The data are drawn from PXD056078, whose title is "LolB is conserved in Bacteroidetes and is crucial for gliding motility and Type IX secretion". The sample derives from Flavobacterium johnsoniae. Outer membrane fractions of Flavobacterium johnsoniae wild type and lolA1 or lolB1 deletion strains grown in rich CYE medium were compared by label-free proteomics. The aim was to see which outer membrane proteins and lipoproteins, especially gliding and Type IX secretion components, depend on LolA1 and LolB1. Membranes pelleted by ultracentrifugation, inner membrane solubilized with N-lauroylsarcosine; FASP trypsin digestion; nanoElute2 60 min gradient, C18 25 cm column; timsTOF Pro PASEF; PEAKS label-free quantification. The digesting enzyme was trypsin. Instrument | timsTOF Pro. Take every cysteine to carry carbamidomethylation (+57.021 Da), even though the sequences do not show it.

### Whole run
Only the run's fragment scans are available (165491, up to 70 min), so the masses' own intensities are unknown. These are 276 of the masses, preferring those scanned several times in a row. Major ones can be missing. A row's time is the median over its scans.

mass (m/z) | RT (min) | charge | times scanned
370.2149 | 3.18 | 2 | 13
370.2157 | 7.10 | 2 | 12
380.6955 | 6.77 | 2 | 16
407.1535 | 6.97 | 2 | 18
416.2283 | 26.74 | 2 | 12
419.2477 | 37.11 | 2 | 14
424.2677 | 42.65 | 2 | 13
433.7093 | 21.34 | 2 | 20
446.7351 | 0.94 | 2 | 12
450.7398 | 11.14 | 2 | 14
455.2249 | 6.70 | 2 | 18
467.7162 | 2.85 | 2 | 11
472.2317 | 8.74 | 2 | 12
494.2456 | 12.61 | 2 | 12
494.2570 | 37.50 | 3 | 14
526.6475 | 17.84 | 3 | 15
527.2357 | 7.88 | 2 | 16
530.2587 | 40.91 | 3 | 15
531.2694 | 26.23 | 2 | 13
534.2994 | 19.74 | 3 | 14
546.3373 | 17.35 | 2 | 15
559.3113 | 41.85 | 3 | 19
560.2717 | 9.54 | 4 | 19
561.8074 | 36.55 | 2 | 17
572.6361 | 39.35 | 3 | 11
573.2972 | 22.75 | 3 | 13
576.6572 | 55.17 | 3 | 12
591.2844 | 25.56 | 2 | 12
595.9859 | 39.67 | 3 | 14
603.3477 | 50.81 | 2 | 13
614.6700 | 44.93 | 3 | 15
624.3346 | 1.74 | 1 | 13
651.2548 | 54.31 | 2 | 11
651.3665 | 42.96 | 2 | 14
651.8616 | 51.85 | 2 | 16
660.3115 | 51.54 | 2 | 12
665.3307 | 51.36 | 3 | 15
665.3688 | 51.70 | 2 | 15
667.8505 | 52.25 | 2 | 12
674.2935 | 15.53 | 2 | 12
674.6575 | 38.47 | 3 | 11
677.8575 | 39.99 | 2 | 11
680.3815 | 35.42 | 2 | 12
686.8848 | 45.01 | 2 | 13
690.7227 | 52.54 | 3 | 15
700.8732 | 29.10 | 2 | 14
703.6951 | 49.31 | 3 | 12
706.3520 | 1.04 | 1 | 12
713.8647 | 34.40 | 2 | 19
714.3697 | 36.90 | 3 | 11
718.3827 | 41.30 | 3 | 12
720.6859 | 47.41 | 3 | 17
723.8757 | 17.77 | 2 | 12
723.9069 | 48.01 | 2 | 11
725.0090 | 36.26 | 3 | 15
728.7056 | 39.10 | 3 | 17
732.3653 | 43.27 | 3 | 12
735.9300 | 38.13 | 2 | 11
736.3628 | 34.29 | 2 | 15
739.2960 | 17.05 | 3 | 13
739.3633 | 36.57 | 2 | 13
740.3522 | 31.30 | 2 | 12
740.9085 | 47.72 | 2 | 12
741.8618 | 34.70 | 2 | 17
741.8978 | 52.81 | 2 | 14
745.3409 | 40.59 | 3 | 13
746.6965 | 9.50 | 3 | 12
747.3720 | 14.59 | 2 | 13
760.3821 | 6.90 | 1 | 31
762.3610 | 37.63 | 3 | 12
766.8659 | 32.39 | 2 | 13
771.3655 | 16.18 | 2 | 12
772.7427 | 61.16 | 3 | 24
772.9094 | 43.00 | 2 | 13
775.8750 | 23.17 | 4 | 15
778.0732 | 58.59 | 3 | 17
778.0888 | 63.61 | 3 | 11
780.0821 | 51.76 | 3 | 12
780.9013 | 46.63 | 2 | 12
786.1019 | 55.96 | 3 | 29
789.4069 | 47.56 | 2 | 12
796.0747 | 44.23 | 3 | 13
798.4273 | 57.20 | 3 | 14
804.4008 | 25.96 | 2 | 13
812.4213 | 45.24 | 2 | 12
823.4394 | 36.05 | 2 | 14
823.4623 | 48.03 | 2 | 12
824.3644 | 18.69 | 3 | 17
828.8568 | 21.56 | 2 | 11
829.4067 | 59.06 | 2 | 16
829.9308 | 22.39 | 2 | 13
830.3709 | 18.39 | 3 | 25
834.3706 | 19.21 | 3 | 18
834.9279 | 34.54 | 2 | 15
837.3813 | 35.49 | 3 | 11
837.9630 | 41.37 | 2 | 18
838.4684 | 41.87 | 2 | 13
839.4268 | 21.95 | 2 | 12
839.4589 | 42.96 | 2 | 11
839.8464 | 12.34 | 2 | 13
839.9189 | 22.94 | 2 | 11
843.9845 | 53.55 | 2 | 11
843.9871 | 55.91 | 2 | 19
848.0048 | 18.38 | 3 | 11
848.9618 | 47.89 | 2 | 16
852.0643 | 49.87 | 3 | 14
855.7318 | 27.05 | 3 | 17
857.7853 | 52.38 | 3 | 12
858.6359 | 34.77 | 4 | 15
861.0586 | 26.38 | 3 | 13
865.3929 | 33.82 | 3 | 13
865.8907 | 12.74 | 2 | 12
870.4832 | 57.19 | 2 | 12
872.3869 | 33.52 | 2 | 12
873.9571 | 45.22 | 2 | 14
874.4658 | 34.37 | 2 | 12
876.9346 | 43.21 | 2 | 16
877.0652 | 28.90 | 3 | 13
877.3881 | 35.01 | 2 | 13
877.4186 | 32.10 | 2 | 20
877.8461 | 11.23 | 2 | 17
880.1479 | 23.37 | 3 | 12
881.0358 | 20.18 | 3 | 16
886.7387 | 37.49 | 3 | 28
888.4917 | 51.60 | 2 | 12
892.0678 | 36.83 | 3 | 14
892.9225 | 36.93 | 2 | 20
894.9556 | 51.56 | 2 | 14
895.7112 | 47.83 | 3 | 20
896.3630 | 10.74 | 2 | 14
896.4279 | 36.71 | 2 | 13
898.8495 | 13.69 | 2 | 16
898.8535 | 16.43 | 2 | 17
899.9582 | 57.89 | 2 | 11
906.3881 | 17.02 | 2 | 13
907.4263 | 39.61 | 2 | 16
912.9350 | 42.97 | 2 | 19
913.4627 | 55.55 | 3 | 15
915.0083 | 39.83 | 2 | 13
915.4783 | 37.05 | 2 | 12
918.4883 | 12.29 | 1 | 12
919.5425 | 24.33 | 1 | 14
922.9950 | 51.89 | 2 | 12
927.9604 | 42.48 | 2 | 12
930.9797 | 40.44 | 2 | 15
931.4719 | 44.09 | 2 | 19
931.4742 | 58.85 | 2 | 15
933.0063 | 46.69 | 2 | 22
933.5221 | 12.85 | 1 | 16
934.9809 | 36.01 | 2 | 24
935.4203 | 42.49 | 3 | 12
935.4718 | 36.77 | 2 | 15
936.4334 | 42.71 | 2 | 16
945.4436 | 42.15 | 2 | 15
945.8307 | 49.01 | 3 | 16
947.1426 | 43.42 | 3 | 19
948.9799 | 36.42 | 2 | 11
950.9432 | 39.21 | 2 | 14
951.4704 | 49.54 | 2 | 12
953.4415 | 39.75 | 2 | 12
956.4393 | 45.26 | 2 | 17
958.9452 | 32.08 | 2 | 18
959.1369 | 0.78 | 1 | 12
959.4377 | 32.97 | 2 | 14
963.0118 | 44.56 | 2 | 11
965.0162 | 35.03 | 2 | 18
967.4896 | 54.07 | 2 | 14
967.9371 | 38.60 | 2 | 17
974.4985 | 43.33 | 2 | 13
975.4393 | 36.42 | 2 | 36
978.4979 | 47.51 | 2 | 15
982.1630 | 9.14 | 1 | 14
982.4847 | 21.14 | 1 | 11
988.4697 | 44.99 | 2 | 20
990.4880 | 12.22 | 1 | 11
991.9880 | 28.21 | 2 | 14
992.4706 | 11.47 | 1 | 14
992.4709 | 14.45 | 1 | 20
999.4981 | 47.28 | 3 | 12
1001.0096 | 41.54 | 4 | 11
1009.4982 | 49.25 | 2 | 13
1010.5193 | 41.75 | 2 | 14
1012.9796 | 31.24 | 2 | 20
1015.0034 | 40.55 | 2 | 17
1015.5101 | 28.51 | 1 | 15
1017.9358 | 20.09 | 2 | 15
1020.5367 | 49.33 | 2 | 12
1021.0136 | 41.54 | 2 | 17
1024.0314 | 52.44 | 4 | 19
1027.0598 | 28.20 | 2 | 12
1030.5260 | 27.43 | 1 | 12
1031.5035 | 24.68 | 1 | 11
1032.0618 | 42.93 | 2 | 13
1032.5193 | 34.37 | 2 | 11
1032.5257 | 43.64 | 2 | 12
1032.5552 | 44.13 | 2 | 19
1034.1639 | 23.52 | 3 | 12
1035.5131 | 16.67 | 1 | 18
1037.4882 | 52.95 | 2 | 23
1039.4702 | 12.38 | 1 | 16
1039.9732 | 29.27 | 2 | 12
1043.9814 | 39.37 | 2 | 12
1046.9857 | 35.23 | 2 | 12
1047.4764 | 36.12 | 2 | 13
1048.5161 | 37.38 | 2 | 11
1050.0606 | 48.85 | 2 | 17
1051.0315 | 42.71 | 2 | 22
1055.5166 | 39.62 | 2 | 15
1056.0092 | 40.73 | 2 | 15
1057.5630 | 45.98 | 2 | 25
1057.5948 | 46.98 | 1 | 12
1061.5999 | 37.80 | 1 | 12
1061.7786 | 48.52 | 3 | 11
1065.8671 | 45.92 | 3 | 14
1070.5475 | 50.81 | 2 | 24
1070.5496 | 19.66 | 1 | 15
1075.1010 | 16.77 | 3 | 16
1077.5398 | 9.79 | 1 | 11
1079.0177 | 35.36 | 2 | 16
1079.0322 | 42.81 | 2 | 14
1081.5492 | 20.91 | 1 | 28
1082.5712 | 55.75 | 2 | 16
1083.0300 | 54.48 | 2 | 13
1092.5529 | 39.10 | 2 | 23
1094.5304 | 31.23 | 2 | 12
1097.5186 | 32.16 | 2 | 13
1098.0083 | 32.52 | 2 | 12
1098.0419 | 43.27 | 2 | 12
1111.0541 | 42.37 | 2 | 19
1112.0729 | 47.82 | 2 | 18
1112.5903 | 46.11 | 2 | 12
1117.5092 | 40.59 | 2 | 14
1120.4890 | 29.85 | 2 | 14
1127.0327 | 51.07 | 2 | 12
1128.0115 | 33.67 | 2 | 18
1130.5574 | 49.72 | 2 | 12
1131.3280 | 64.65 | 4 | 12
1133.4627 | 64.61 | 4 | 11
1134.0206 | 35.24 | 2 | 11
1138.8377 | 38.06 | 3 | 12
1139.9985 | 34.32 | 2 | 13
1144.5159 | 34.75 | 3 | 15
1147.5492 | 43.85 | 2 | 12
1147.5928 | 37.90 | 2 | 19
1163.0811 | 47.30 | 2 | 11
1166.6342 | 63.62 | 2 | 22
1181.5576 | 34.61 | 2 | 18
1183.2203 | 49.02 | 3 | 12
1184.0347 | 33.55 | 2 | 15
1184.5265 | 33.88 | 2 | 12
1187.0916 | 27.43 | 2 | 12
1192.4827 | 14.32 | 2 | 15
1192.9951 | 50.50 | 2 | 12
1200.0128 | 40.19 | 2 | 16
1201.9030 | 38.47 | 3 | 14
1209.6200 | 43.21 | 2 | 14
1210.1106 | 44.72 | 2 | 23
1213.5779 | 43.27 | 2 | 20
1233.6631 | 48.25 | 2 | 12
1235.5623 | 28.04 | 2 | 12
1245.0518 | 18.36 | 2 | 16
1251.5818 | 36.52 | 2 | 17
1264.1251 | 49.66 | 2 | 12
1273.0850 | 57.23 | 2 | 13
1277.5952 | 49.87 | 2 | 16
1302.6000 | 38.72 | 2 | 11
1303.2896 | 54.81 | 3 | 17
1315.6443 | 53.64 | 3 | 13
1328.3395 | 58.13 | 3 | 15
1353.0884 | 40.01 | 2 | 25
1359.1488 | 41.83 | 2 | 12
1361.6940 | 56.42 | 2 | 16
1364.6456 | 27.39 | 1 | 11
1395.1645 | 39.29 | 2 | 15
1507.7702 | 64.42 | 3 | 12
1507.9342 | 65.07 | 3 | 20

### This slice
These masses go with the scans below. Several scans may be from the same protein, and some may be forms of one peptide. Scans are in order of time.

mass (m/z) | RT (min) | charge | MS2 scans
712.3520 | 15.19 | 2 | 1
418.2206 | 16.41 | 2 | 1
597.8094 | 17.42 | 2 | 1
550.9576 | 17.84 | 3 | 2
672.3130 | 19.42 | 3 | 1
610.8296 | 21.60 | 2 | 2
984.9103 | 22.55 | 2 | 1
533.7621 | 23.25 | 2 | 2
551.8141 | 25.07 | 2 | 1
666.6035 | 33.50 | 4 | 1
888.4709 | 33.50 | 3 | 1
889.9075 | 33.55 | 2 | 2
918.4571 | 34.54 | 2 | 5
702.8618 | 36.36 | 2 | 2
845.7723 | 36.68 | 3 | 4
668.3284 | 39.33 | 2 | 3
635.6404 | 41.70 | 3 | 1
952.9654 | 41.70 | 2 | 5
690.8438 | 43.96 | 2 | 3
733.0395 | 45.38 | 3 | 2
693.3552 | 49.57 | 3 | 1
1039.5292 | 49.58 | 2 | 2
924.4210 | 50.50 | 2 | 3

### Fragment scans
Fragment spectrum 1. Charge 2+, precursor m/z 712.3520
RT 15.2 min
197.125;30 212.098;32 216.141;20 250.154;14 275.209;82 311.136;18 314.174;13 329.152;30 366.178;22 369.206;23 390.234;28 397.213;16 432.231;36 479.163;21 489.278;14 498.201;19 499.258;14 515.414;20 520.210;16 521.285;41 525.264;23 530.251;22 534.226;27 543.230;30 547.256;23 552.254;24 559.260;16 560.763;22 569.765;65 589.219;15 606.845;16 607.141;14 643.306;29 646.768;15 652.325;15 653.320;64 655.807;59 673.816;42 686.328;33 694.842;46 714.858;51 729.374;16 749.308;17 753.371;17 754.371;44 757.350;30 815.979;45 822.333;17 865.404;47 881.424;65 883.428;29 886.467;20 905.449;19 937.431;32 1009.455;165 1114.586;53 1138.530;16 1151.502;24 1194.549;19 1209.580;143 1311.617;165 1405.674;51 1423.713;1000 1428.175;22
Peptide: LTAEQQTMMDKK (99%)
Peak assignments:
275.21: y2 +KK
390.23: y3 +D
521.29: y4 +M
652.33: y5 +M
753.37: y6 +T
881.42: y7 +Q
1138.53: y9 +EQ
569.77: y9++
1209.58: y10 +A
655.81: y11++ +T
560.76: y9-H2O++
197.13: b2-H2O
397.21: b4-H2O
525.26: b5-H2O
653.32: b6-H2O
754.37: b7-H2O
479.16: int. TMMD

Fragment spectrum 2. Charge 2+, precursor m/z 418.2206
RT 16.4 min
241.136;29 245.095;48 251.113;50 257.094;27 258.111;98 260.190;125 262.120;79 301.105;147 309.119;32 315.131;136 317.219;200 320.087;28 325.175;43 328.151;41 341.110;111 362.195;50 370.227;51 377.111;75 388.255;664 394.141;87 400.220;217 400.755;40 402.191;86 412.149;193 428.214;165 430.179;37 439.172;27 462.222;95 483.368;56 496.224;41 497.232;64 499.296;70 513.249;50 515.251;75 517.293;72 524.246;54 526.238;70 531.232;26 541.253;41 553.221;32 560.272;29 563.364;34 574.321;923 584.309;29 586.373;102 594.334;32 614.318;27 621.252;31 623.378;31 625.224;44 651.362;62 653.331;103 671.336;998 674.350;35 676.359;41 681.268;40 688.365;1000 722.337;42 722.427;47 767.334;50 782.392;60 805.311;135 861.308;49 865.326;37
Peptide: FNGEAGLK (99%)
Peak assignments:
317.22: y3 +GLK
388.26: y4 +A
517.29: y5 +E
574.32: y6 +G
688.37: y7 +N
262.12: b2 +FN
499.30: y5-H2O
671.34: y7-NH3
245.10: b2-NH3
430.18: b4-H2O
258.11: int. GEA
315.13: int. GEAG

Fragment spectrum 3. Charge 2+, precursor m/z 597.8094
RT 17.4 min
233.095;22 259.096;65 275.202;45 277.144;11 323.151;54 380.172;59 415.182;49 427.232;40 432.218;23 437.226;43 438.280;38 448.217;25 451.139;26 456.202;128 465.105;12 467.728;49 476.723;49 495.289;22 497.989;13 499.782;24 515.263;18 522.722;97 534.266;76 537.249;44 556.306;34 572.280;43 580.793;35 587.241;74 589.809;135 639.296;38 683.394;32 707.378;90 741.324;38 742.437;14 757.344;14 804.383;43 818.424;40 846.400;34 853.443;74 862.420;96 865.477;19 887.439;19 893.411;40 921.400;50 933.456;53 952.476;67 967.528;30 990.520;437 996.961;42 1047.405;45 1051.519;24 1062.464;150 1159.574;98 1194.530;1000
Peptide: GFHNMIGYKK (99%)
Peak assignments:
495.29: y4
853.44: y7 +NMI
427.23: y7++
990.52: y8 +H
456.20: b4
587.24: b5 +M
757.34: b7 +IG

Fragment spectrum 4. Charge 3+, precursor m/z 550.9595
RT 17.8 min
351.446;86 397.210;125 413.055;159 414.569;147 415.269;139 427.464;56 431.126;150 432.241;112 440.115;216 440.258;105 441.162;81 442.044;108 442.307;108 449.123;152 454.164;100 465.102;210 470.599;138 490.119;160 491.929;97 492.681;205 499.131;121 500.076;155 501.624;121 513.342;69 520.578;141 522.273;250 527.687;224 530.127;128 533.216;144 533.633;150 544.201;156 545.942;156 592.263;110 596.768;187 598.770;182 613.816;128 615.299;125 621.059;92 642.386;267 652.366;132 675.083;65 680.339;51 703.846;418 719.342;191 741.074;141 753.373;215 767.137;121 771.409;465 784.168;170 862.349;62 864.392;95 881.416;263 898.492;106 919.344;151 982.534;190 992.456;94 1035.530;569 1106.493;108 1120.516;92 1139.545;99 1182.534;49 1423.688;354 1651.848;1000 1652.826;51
Peptide: VKLTAEQQTMMDKK (90%)
Peak assignments:
753.37: y6
881.42: y7 +Q
1423.69: y12
442.31: b4
513.34: b5 +A
642.39: b6 +E
898.49: b8 +QQ
864.39: y7-NH3
992.46: y8-NH3
1120.52: y9-H2O
596.77: y10-NH3++
703.85: y12-NH3++
982.53: b9-NH3

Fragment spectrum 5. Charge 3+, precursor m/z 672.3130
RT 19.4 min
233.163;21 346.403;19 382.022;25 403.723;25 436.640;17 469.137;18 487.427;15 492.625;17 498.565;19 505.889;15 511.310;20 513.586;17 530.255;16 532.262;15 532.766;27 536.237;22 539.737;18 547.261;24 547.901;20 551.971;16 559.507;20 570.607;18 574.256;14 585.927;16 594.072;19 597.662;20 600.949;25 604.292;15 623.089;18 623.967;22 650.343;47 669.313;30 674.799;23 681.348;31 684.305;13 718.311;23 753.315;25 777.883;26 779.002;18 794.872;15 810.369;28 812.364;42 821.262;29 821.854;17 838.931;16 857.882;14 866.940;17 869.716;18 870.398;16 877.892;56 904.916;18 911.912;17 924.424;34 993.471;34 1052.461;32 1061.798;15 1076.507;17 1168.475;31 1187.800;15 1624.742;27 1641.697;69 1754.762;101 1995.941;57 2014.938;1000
Peptide: no confident match

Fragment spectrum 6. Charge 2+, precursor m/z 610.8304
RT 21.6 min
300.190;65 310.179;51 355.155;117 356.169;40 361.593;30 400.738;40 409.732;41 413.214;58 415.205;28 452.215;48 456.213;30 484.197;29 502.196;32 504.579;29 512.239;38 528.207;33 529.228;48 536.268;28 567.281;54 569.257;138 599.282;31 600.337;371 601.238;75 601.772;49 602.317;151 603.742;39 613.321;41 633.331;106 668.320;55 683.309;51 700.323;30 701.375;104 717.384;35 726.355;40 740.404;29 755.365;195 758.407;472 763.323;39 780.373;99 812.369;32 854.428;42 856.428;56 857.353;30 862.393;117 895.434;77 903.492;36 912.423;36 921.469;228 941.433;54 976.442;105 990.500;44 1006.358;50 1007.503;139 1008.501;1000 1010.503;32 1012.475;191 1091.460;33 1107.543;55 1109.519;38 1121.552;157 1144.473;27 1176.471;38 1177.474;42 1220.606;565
Peptide: IVSYGTPEQVK (99%)
Peak assignments:
600.34: y5
701.38: y6 +T
758.41: y7 +G
921.47: y8 +Y
1008.50: y9 +S
300.19: b3 +IVS
740.40: y7-H2O
990.50: y9-H2O
602.32: prec-NH3++
456.21: int. TPEQ

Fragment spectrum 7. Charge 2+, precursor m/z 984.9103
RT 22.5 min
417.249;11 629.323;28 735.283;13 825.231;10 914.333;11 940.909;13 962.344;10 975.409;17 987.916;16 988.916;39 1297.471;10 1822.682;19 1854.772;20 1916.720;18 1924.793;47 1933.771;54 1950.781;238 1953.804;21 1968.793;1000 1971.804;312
Peptide: no reliable match

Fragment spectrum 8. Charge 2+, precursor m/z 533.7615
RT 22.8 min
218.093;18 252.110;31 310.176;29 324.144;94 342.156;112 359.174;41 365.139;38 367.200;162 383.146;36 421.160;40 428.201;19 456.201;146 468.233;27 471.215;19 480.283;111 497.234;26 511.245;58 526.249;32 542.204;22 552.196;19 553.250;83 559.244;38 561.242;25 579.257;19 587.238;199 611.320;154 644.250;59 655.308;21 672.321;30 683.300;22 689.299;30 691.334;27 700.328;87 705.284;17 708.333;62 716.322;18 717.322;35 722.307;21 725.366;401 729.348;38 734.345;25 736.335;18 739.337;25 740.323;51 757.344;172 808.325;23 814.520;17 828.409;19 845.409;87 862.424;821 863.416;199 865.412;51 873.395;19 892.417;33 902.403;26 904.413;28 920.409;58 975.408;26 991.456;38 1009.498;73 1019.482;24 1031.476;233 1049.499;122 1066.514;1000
Compared with scan 3, the neutral mass is about 128.10 Da lighter. The peaks in common include scan 3's b4, b5 and b7. Moved by the same mass: that scan's y4 to 367.20 (y3 here), y8 to 862.42 (y7 here).
Peptide: GFHNMIGYK (99%)
Peak assignments:
310.18: y2 +YK
367.20: y3 +G
480.28: y4 +I
611.32: y5 +M
725.37: y6 +N
862.42: y7 +H
1009.50: y8 +F
342.16: b3 +GFH
456.20: b4 +N
587.24: b5 +M
700.33: b6 +I
757.34: b7 +G
920.41: b8 +Y
708.33: y6-NH3
845.41: y7-NH3
324.14: b3-H2O
683.30: b6-NH3
739.34: b7-H2O
740.32: b7-NH3
902.40: b8-H2O
428.20: a4
559.24: a5
729.35: a7
892.42: a8
1066.51: prec
252.11: int. HN
359.17: int. NMI

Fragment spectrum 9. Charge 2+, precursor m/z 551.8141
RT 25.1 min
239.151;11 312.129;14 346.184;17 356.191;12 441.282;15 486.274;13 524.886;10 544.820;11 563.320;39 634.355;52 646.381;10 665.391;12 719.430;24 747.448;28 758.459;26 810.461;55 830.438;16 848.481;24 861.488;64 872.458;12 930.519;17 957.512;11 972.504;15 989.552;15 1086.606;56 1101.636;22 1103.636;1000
Peptide: IQNIAGPVYK (90%)
Peak assignments:
563.32: y5
634.36: y6 +A
747.45: y7 +I
861.49: y8 +N
989.55: y9 +Q
356.19: b3 +IQN
972.50: y9-NH3

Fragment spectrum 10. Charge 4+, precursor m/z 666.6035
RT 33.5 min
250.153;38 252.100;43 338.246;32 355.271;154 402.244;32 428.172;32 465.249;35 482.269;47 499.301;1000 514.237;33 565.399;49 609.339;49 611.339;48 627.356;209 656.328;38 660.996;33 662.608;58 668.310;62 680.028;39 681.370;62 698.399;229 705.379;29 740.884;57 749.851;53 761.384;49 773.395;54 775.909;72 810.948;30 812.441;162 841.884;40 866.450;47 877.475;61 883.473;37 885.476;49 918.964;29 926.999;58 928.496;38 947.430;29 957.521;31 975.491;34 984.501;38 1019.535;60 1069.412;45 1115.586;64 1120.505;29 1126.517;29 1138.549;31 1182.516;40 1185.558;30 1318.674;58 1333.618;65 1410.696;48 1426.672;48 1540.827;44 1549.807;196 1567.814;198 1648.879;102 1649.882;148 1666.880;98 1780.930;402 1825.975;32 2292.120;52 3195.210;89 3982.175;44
Peptide: KLIPIYDSNLHDASVNANAQPNIR (99%)
Peak assignments:
402.24: y3 +NIR
499.30: y4 +P
250.15: y4++
627.36: y5 +Q
698.40: y6 +A
812.44: y7 +N
883.47: y8 +A
355.27: b3 +KLI
565.40: b5 +PI
705.38: b12++
740.88: b13++ +A
1567.81: b14 +S
1666.88: b15 +V
1780.93: b16 +N
482.27: y4-NH3
681.37: y6-NH3
866.45: y8-NH3
2292.12: y21-NH3
338.25: b3-NH3
1549.81: b14-H2O
775.91: b14-NH3++
1648.88: b15-H2O
1649.88: b15-NH3

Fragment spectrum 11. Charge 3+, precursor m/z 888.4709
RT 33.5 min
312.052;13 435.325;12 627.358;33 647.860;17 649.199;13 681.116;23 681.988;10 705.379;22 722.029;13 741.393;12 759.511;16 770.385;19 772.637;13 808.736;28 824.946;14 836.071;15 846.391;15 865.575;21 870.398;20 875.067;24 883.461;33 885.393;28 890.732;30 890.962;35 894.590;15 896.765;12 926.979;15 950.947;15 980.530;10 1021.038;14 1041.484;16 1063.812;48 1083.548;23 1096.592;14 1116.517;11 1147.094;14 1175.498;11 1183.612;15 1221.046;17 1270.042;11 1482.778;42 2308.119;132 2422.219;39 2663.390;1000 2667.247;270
Same neutral mass as scan 10, in a different charge state and at about the same time. Recurring here: that scan's b12++, y5 and y8.
Peptide: KLIPIYDSNLHDASVNANAQPNIR (90%)
Peak assignments:
627.36: y5
883.46: y8 +ANA
1096.59: y10 +VN
1183.61: y11 +S
770.39: y21+++
2422.22: y22 +I
647.86: b11++
705.38: b12++ +D
890.96: b16++
1041.48: y19-NH3++
824.95: b15-H2O++
2663.39: prec

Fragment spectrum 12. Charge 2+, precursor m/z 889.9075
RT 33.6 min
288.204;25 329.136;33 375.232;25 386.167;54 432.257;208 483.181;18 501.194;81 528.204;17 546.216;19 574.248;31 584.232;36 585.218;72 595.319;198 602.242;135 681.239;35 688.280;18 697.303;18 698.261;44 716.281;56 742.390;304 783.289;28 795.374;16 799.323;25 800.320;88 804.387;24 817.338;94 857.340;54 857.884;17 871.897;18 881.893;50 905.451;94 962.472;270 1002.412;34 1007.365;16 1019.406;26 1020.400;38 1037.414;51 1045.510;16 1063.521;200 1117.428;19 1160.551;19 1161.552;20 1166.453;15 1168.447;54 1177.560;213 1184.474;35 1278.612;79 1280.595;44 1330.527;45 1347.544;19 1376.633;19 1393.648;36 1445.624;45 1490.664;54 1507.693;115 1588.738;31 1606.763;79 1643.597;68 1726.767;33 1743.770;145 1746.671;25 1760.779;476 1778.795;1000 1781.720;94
Peptide: GDVNDTNTGYFYGSIR (99%)
Peak assignments:
288.20: y2 +IR
375.23: y3 +S
432.26: y4 +G
595.32: y5 +Y
742.39: y6 +F
905.45: y7 +Y
962.47: y8 +G
1063.52: y9 +T
1177.56: y10 +N
1278.61: y11 +T
1393.65: y12 +D
1507.69: y13 +N
1606.76: y14 +V
386.17: b4
501.19: b5 +D
602.24: b6 +T
716.28: b7 +N
817.34: b8 +T
1037.41: b10 +GY
1184.47: b11 +F
1347.54: b12 +Y
1045.51: y9-H2O
1160.55: y10-NH3
1376.63: y12-NH3
1490.66: y13-NH3
1588.74: y14-H2O
795.37: y14-NH3++
483.18: b5-H2O
584.23: b6-H2O
585.22: b6-NH3
698.26: b7-H2O
799.32: b8-H2O
800.32: b8-NH3
857.34: b9-NH3
1019.41: b10-H2O
1020.40: b10-NH3
1166.45: b11-H2O
1330.53: b12-NH3
574.25: a6
1778.80: prec
1161.55: y10-NH3 iso1

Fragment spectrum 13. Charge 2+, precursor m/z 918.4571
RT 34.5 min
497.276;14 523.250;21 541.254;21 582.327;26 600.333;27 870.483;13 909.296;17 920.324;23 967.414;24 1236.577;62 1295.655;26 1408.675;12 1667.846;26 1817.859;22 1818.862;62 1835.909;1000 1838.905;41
Peptide: TAVGVTAPEFSQTDIDGK (60%)
Peak assignments:
1236.58: y11
1408.68: y13 +TA
600.33: b7
582.33: b7-H2O
1835.91: prec

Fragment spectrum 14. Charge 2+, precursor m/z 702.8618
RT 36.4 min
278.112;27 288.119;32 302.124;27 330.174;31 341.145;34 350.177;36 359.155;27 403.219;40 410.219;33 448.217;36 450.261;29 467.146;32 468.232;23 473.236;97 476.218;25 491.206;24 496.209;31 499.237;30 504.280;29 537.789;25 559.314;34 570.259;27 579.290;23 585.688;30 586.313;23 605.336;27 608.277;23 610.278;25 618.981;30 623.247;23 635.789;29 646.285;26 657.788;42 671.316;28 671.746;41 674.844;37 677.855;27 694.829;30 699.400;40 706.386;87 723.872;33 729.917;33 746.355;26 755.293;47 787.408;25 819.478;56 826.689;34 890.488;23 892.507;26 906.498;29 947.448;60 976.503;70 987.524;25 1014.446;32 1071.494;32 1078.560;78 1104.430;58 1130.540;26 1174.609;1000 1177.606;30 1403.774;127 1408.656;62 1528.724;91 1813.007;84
Peptide: MVPTNYLIGPDGK (90%)
Peak assignments:
473.24: y5
586.31: y6 +I
699.40: y7 +L
976.50: y9 +NY
1174.61: y11 +PT
579.29: y11-NH3++
504.28: int. NYLI

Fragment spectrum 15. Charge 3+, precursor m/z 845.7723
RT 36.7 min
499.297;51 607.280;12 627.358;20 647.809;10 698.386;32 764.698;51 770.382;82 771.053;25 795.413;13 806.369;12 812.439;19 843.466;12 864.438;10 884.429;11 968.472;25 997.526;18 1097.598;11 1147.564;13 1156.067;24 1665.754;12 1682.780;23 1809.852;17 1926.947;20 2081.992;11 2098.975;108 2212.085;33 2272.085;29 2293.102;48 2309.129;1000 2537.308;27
Against scan 10, the neutral mass is about 128.09 Da lighter. Shared peaks include scan 10's y4, y5, y6 and y7.
Peptide: LIPIYDSNLHDASVNANAQPNIR (90%)
Peak assignments:
499.30: y4
627.36: y5 +Q
698.39: y6 +A
812.44: y7 +N
997.53: y9 +NA
968.47: y18++
2098.98: y19 +Y
2212.09: y20 +I
2309.13: y21 +P
770.38: y21+++
795.41: y7-NH3
2081.99: y19-NH3

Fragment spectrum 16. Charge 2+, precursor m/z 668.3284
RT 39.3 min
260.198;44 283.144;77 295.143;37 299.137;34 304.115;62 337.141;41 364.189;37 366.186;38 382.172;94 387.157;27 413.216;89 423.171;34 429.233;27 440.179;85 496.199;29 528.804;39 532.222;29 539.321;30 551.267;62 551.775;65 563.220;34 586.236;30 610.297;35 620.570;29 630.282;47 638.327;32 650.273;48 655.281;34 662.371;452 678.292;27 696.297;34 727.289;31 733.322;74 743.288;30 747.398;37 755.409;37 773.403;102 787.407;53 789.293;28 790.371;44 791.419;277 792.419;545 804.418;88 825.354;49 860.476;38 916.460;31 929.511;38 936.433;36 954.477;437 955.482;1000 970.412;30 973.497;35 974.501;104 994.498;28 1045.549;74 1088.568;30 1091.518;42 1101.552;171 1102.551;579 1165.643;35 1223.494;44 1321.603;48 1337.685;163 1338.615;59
Peptide: SFFYESESVLK (99%)
Peak assignments:
260.20: y2 +LK
662.37: y6
791.42: y7 +E
954.48: y8 +Y
1101.55: y9 +F
551.27: y9++
382.17: b3 +SFF
773.40: y7-H2O
304.12: int. SES
429.23: int. ESVL
440.18: int. FYE

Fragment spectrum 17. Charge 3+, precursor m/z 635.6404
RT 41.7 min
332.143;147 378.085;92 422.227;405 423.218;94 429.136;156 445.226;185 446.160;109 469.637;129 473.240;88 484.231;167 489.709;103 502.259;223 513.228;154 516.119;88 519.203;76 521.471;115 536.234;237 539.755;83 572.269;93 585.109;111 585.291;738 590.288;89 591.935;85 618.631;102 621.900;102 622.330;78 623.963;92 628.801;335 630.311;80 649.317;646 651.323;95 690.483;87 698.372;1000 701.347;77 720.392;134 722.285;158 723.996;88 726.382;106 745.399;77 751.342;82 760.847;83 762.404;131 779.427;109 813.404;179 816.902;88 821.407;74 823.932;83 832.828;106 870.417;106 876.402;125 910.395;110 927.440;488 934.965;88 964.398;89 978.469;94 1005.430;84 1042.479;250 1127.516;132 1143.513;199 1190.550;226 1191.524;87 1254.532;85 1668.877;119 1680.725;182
Peptide: TTEIGFITDNDLYTSSK (99%)
Peak assignments:
422.23: y4
585.29: y5 +Y
698.37: y6 +L
813.40: y7 +D
927.44: y8 +N
1042.48: y9 +D
1143.51: y10 +T
572.27: y10++
628.80: y11++ +I
332.14: b3 +TTE
445.23: b4 +I
502.26: b5 +G
649.32: b6 +F
762.40: b7 +I
978.47: b9 +TD
513.23: y9-NH3++
484.23: b5-H2O

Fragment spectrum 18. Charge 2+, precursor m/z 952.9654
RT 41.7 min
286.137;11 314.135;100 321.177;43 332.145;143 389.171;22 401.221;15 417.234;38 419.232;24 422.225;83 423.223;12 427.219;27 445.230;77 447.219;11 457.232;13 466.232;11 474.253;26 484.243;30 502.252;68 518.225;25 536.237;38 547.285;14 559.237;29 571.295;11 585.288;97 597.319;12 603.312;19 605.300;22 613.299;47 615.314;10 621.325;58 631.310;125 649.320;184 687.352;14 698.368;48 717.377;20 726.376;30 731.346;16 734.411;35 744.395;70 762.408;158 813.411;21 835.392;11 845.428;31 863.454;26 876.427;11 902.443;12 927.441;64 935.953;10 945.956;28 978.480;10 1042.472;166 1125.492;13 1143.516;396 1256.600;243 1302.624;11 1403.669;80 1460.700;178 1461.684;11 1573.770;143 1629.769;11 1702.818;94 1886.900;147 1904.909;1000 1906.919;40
Same neutral mass as scan 17, at another charge and at about the same time. The peaks in common include that scan's b7, b9, y4, y5, y6, y8, y9 and y10.
Peptide: TTEIGFITDNDLYTSSK (99%)
Peak assignments:
321.18: y3 +SSK
422.23: y4 +T
585.29: y5 +Y
698.37: y6 +L
927.44: y8 +ND
1042.47: y9 +D
1143.52: y10 +T
1256.60: y11 +I
1403.67: y12 +F
1460.70: y13 +G
1573.77: y14 +I
1702.82: y15 +E
902.44: y16++ +T
332.15: b3 +TTE
445.23: b4 +I
502.25: b5 +G
649.32: b6 +F
762.41: b7 +I
863.45: b8 +T
978.48: b9 +D
314.14: b3-H2O
427.22: b4-H2O
484.24: b5-H2O
631.31: b6-H2O
744.40: b7-H2O
1302.62: b12-H2O
417.23: a4
474.25: a5
621.33: a6
734.41: a7
1904.91: prec
419.23: int. GFIT

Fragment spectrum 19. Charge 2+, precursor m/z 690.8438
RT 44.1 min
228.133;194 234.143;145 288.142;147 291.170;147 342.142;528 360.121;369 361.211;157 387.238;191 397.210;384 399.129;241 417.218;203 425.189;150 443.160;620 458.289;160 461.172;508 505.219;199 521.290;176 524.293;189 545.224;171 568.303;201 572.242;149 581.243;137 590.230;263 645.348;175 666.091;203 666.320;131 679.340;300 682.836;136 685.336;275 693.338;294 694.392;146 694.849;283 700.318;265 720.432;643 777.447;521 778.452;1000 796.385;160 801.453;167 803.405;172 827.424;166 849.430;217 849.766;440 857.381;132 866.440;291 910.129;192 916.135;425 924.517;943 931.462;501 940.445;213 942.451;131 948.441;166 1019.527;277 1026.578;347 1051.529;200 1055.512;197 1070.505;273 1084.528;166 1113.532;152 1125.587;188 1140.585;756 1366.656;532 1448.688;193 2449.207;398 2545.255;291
Peptide: not identified

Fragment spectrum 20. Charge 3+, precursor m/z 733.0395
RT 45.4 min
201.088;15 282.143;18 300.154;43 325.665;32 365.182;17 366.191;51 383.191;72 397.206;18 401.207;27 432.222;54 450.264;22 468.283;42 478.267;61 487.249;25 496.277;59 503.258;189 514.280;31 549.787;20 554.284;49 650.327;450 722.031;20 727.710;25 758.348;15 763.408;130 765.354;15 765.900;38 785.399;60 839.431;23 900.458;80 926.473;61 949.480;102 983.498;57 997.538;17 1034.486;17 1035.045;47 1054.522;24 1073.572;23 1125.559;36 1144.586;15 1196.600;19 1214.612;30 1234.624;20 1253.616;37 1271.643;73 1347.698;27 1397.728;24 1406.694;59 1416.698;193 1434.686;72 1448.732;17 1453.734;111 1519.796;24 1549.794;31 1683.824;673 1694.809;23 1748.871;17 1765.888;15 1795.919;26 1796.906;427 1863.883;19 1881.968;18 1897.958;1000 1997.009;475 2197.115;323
Peptide: EAVTINDRPFAGYLFAEAGR (99%)
Peak assignments:
432.22: y4
503.26: y5 +A
650.33: y6 +F
325.67: y6++
763.41: y7 +L
926.47: y8 +Y
983.50: y9 +G
1054.52: y10 +A
785.40: y14++
1683.82: y15 +N
1796.91: y16 +I
1897.96: y17 +T
949.48: y17++
1997.01: y18 +V
201.09: b2 +EA
300.15: b3 +V
401.21: b4 +T
514.28: b5 +I
1214.61: b11
1271.64: b12 +G
1434.69: b13 +Y
1765.89: b16 +LFA
282.14: b3-H2O
383.19: b4-H2O
496.28: b5-H2O
1125.56: b10-H2O
1196.60: b11-H2O
1253.62: b12-H2O
1416.70: b13-H2O
839.43: b15-NH3++
1748.87: b16-NH3
2197.12: prec

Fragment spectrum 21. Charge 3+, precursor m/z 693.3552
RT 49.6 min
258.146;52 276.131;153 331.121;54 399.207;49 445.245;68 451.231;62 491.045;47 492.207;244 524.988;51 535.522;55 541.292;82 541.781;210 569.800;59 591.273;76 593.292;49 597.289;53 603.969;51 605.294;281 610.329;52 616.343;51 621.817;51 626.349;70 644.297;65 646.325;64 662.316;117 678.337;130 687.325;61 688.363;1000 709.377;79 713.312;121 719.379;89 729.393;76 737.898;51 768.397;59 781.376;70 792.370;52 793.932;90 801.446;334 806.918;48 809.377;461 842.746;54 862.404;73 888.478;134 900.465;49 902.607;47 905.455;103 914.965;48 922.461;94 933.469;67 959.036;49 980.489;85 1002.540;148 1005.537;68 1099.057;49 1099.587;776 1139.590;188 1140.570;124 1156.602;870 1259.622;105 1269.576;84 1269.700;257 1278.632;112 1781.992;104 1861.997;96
Peptide: TDFQIGFIGPNSLGENLQK (99%)
Peak assignments:
688.36: y6
801.45: y7 +L
888.48: y8 +S
1002.54: y9 +N
1099.59: y10 +P
1156.60: y11 +G
1269.70: y12 +I
793.93: y15++ +IGF
1862.00: y17 +FQ
492.21: b4
605.29: b5 +I
662.32: b6 +G
809.38: b7 +F
922.46: b8 +I
258.15: y2-NH3
541.29: y10-H2O++
541.78: y10-NH3++
1139.59: y11-NH3
569.80: y11-H2O++
626.35: y12-H2O++
980.49: y18-NH3++
644.30: b6-H2O
792.37: b7-NH3
905.46: b8-NH3
1259.62: b12-H2O

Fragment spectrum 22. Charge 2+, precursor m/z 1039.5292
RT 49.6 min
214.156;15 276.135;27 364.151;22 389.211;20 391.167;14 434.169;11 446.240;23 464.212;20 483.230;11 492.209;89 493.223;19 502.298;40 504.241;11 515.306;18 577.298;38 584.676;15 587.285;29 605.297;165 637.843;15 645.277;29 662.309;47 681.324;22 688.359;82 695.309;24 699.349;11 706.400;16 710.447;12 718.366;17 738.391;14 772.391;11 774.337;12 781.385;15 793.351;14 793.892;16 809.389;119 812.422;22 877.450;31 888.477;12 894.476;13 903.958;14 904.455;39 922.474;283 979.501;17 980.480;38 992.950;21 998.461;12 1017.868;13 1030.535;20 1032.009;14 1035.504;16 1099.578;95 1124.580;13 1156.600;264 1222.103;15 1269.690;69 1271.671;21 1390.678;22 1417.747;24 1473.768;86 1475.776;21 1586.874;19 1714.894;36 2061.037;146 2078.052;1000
The same neutral mass as scan 21, in a different charge state and at about the same time. Recurring here: scan 21's b6, b7, b8, y6, y8, y10, y11 and y12.
Peptide: TDFQIGFIGPNSLGENLQK (99%)
Peak assignments:
502.30: y4
688.36: y6 +GE
888.48: y8 +SL
1099.58: y10 +PN
1156.60: y11 +G
1269.69: y12 +I
1473.77: y14 +GF
1586.87: y15 +I
1714.89: y16 +Q
364.15: b3 +TDF
492.21: b4 +Q
605.30: b5 +I
662.31: b6 +G
809.39: b7 +F
922.47: b8 +I
979.50: b9 +G
1390.68: b13
980.48: y18-NH3++
587.29: b5-H2O
645.28: b6-NH3
904.46: b8-H2O
464.21: a4
577.30: a5
781.39: a7
894.48: a8
1030.54: prec-H2O++
2078.05: prec
276.14: int. FQ
446.24: int. FQIG

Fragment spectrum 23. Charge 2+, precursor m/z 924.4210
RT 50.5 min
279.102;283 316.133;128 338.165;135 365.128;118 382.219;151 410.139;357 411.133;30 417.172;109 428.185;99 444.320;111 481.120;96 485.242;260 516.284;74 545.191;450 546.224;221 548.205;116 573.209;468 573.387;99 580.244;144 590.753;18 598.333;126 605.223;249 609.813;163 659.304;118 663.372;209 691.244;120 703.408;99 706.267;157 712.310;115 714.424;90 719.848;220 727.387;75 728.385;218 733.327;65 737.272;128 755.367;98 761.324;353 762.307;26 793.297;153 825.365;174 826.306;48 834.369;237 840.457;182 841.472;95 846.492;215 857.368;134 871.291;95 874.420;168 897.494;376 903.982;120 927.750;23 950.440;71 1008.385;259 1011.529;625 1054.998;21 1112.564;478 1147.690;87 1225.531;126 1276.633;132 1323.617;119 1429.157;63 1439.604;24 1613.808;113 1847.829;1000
Peptide: YDMYYTNGLELFYR (99%)
Peak assignments:
485.24: y3 +FYR
598.33: y4 +L
727.39: y5 +E
840.46: y6 +L
897.49: y7 +G
1011.53: y8 +N
1112.56: y9 +T
719.85: y11++ +YY
279.10: b2 +YD
410.14: b3 +M
573.21: b4 +Y
1008.39: b8
834.37: y13-NH3++
1847.83: prec
428.19: int. YYT

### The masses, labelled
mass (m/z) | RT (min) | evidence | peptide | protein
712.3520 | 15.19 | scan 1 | LTAEQQTMMDKK | Alkyl hydroperoxide reductase/ Thiol specific antioxidant/ Mal allergen (A5FIC8)
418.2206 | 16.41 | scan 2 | FNGEAGLK | Lipid A deacylase LpxR family protein (A0A1M5TH62)
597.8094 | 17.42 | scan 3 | GFHNMIGYKK | Lipid A deacylase LpxR family protein (A0A1M5TH62)
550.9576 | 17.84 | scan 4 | VKLTAEQQTMMDKK | Alkyl hydroperoxide reductase/ Thiol specific antioxidant/ Mal allergen (A5FIC8)
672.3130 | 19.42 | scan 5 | not assigned | -
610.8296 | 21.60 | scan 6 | IVSYGTPEQVK | Alkyl hydroperoxide reductase/ Thiol specific antioxidant/ Mal allergen (A5FIC8)
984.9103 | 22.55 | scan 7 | not assigned | -
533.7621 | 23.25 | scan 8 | GFHNMIGYK | Lipid A deacylase LpxR family protein (A0A1M5TH62)
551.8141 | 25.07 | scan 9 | IQNIAGPVYK | Alkyl hydroperoxide reductase/ Thiol specific antioxidant/ Mal allergen (A5FIC8)
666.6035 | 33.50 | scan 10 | KLIPIYDSNLHDASVNANAQPNIR | Lipid A deacylase LpxR family protein (A0A1M5TH62)
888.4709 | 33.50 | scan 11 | KLIPIYDSNLHDASVNANAQPNIR | Lipid A deacylase LpxR family protein (A0A1M5TH62)
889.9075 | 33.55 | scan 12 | GDVNDTNTGYFYGSIR | Lipid A deacylase LpxR family protein (A0A1M5TH62)
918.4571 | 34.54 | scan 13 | TAVGVTAPEFSQTDIDGK (uncertain) | Alkyl hydroperoxide reductase/ Thiol specific antioxidant/ Mal allergen (A5FIC8), if the peptide is right
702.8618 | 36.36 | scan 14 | MVPTNYLIGPDGK | Alkyl hydroperoxide reductase/ Thiol specific antioxidant/ Mal allergen (A5FIC8)
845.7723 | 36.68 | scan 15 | LIPIYDSNLHDASVNANAQPNIR | Lipid A deacylase LpxR family protein (A0A1M5TH62)
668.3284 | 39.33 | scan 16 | SFFYESESVLK | Lipid A deacylase LpxR family protein (A0A1M5TH62)
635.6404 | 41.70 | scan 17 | TTEIGFITDNDLYTSSK | Lipid A deacylase LpxR family protein (A0A1M5TH62)
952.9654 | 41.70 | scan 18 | TTEIGFITDNDLYTSSK | Lipid A deacylase LpxR family protein (A0A1M5TH62)
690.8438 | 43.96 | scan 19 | not assigned | -
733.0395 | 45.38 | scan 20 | EAVTINDRPFAGYLFAEAGR | Lipid A deacylase LpxR family protein (A0A1M5TH62)
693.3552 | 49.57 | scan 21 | TDFQIGFIGPNSLGENLQK | Lipid A deacylase LpxR family protein (A0A1M5TH62)
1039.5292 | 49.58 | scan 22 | TDFQIGFIGPNSLGENLQK | Lipid A deacylase LpxR family protein (A0A1M5TH62)
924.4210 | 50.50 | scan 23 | YDMYYTNGLELFYR | Lipid A deacylase LpxR family protein (A0A1M5TH62)

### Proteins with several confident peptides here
- Scans 1, 4, 6, 9 and 14: 5 peptides of Alkyl hydroperoxide reductase/ Thiol specific antioxidant/ Mal allergen (Fjoh_2011, A5FIC8). These scans cover residues 133-142, 153-166, 199-209 and 344-356 of its 378 residues. Scan 13 may belong here too.
- Scans 2, 3, 8, 10, 11, 12, 15, 16, 17, 18, 20, 21, 22 and 23: 11 peptides of Lipid A deacylase LpxR family protein (SAMN05444388_111132, A0A1M5TH62). These scans cover residues 25-55, 87-146, 208-231, 270-277 and 298-313 of its 319 residues.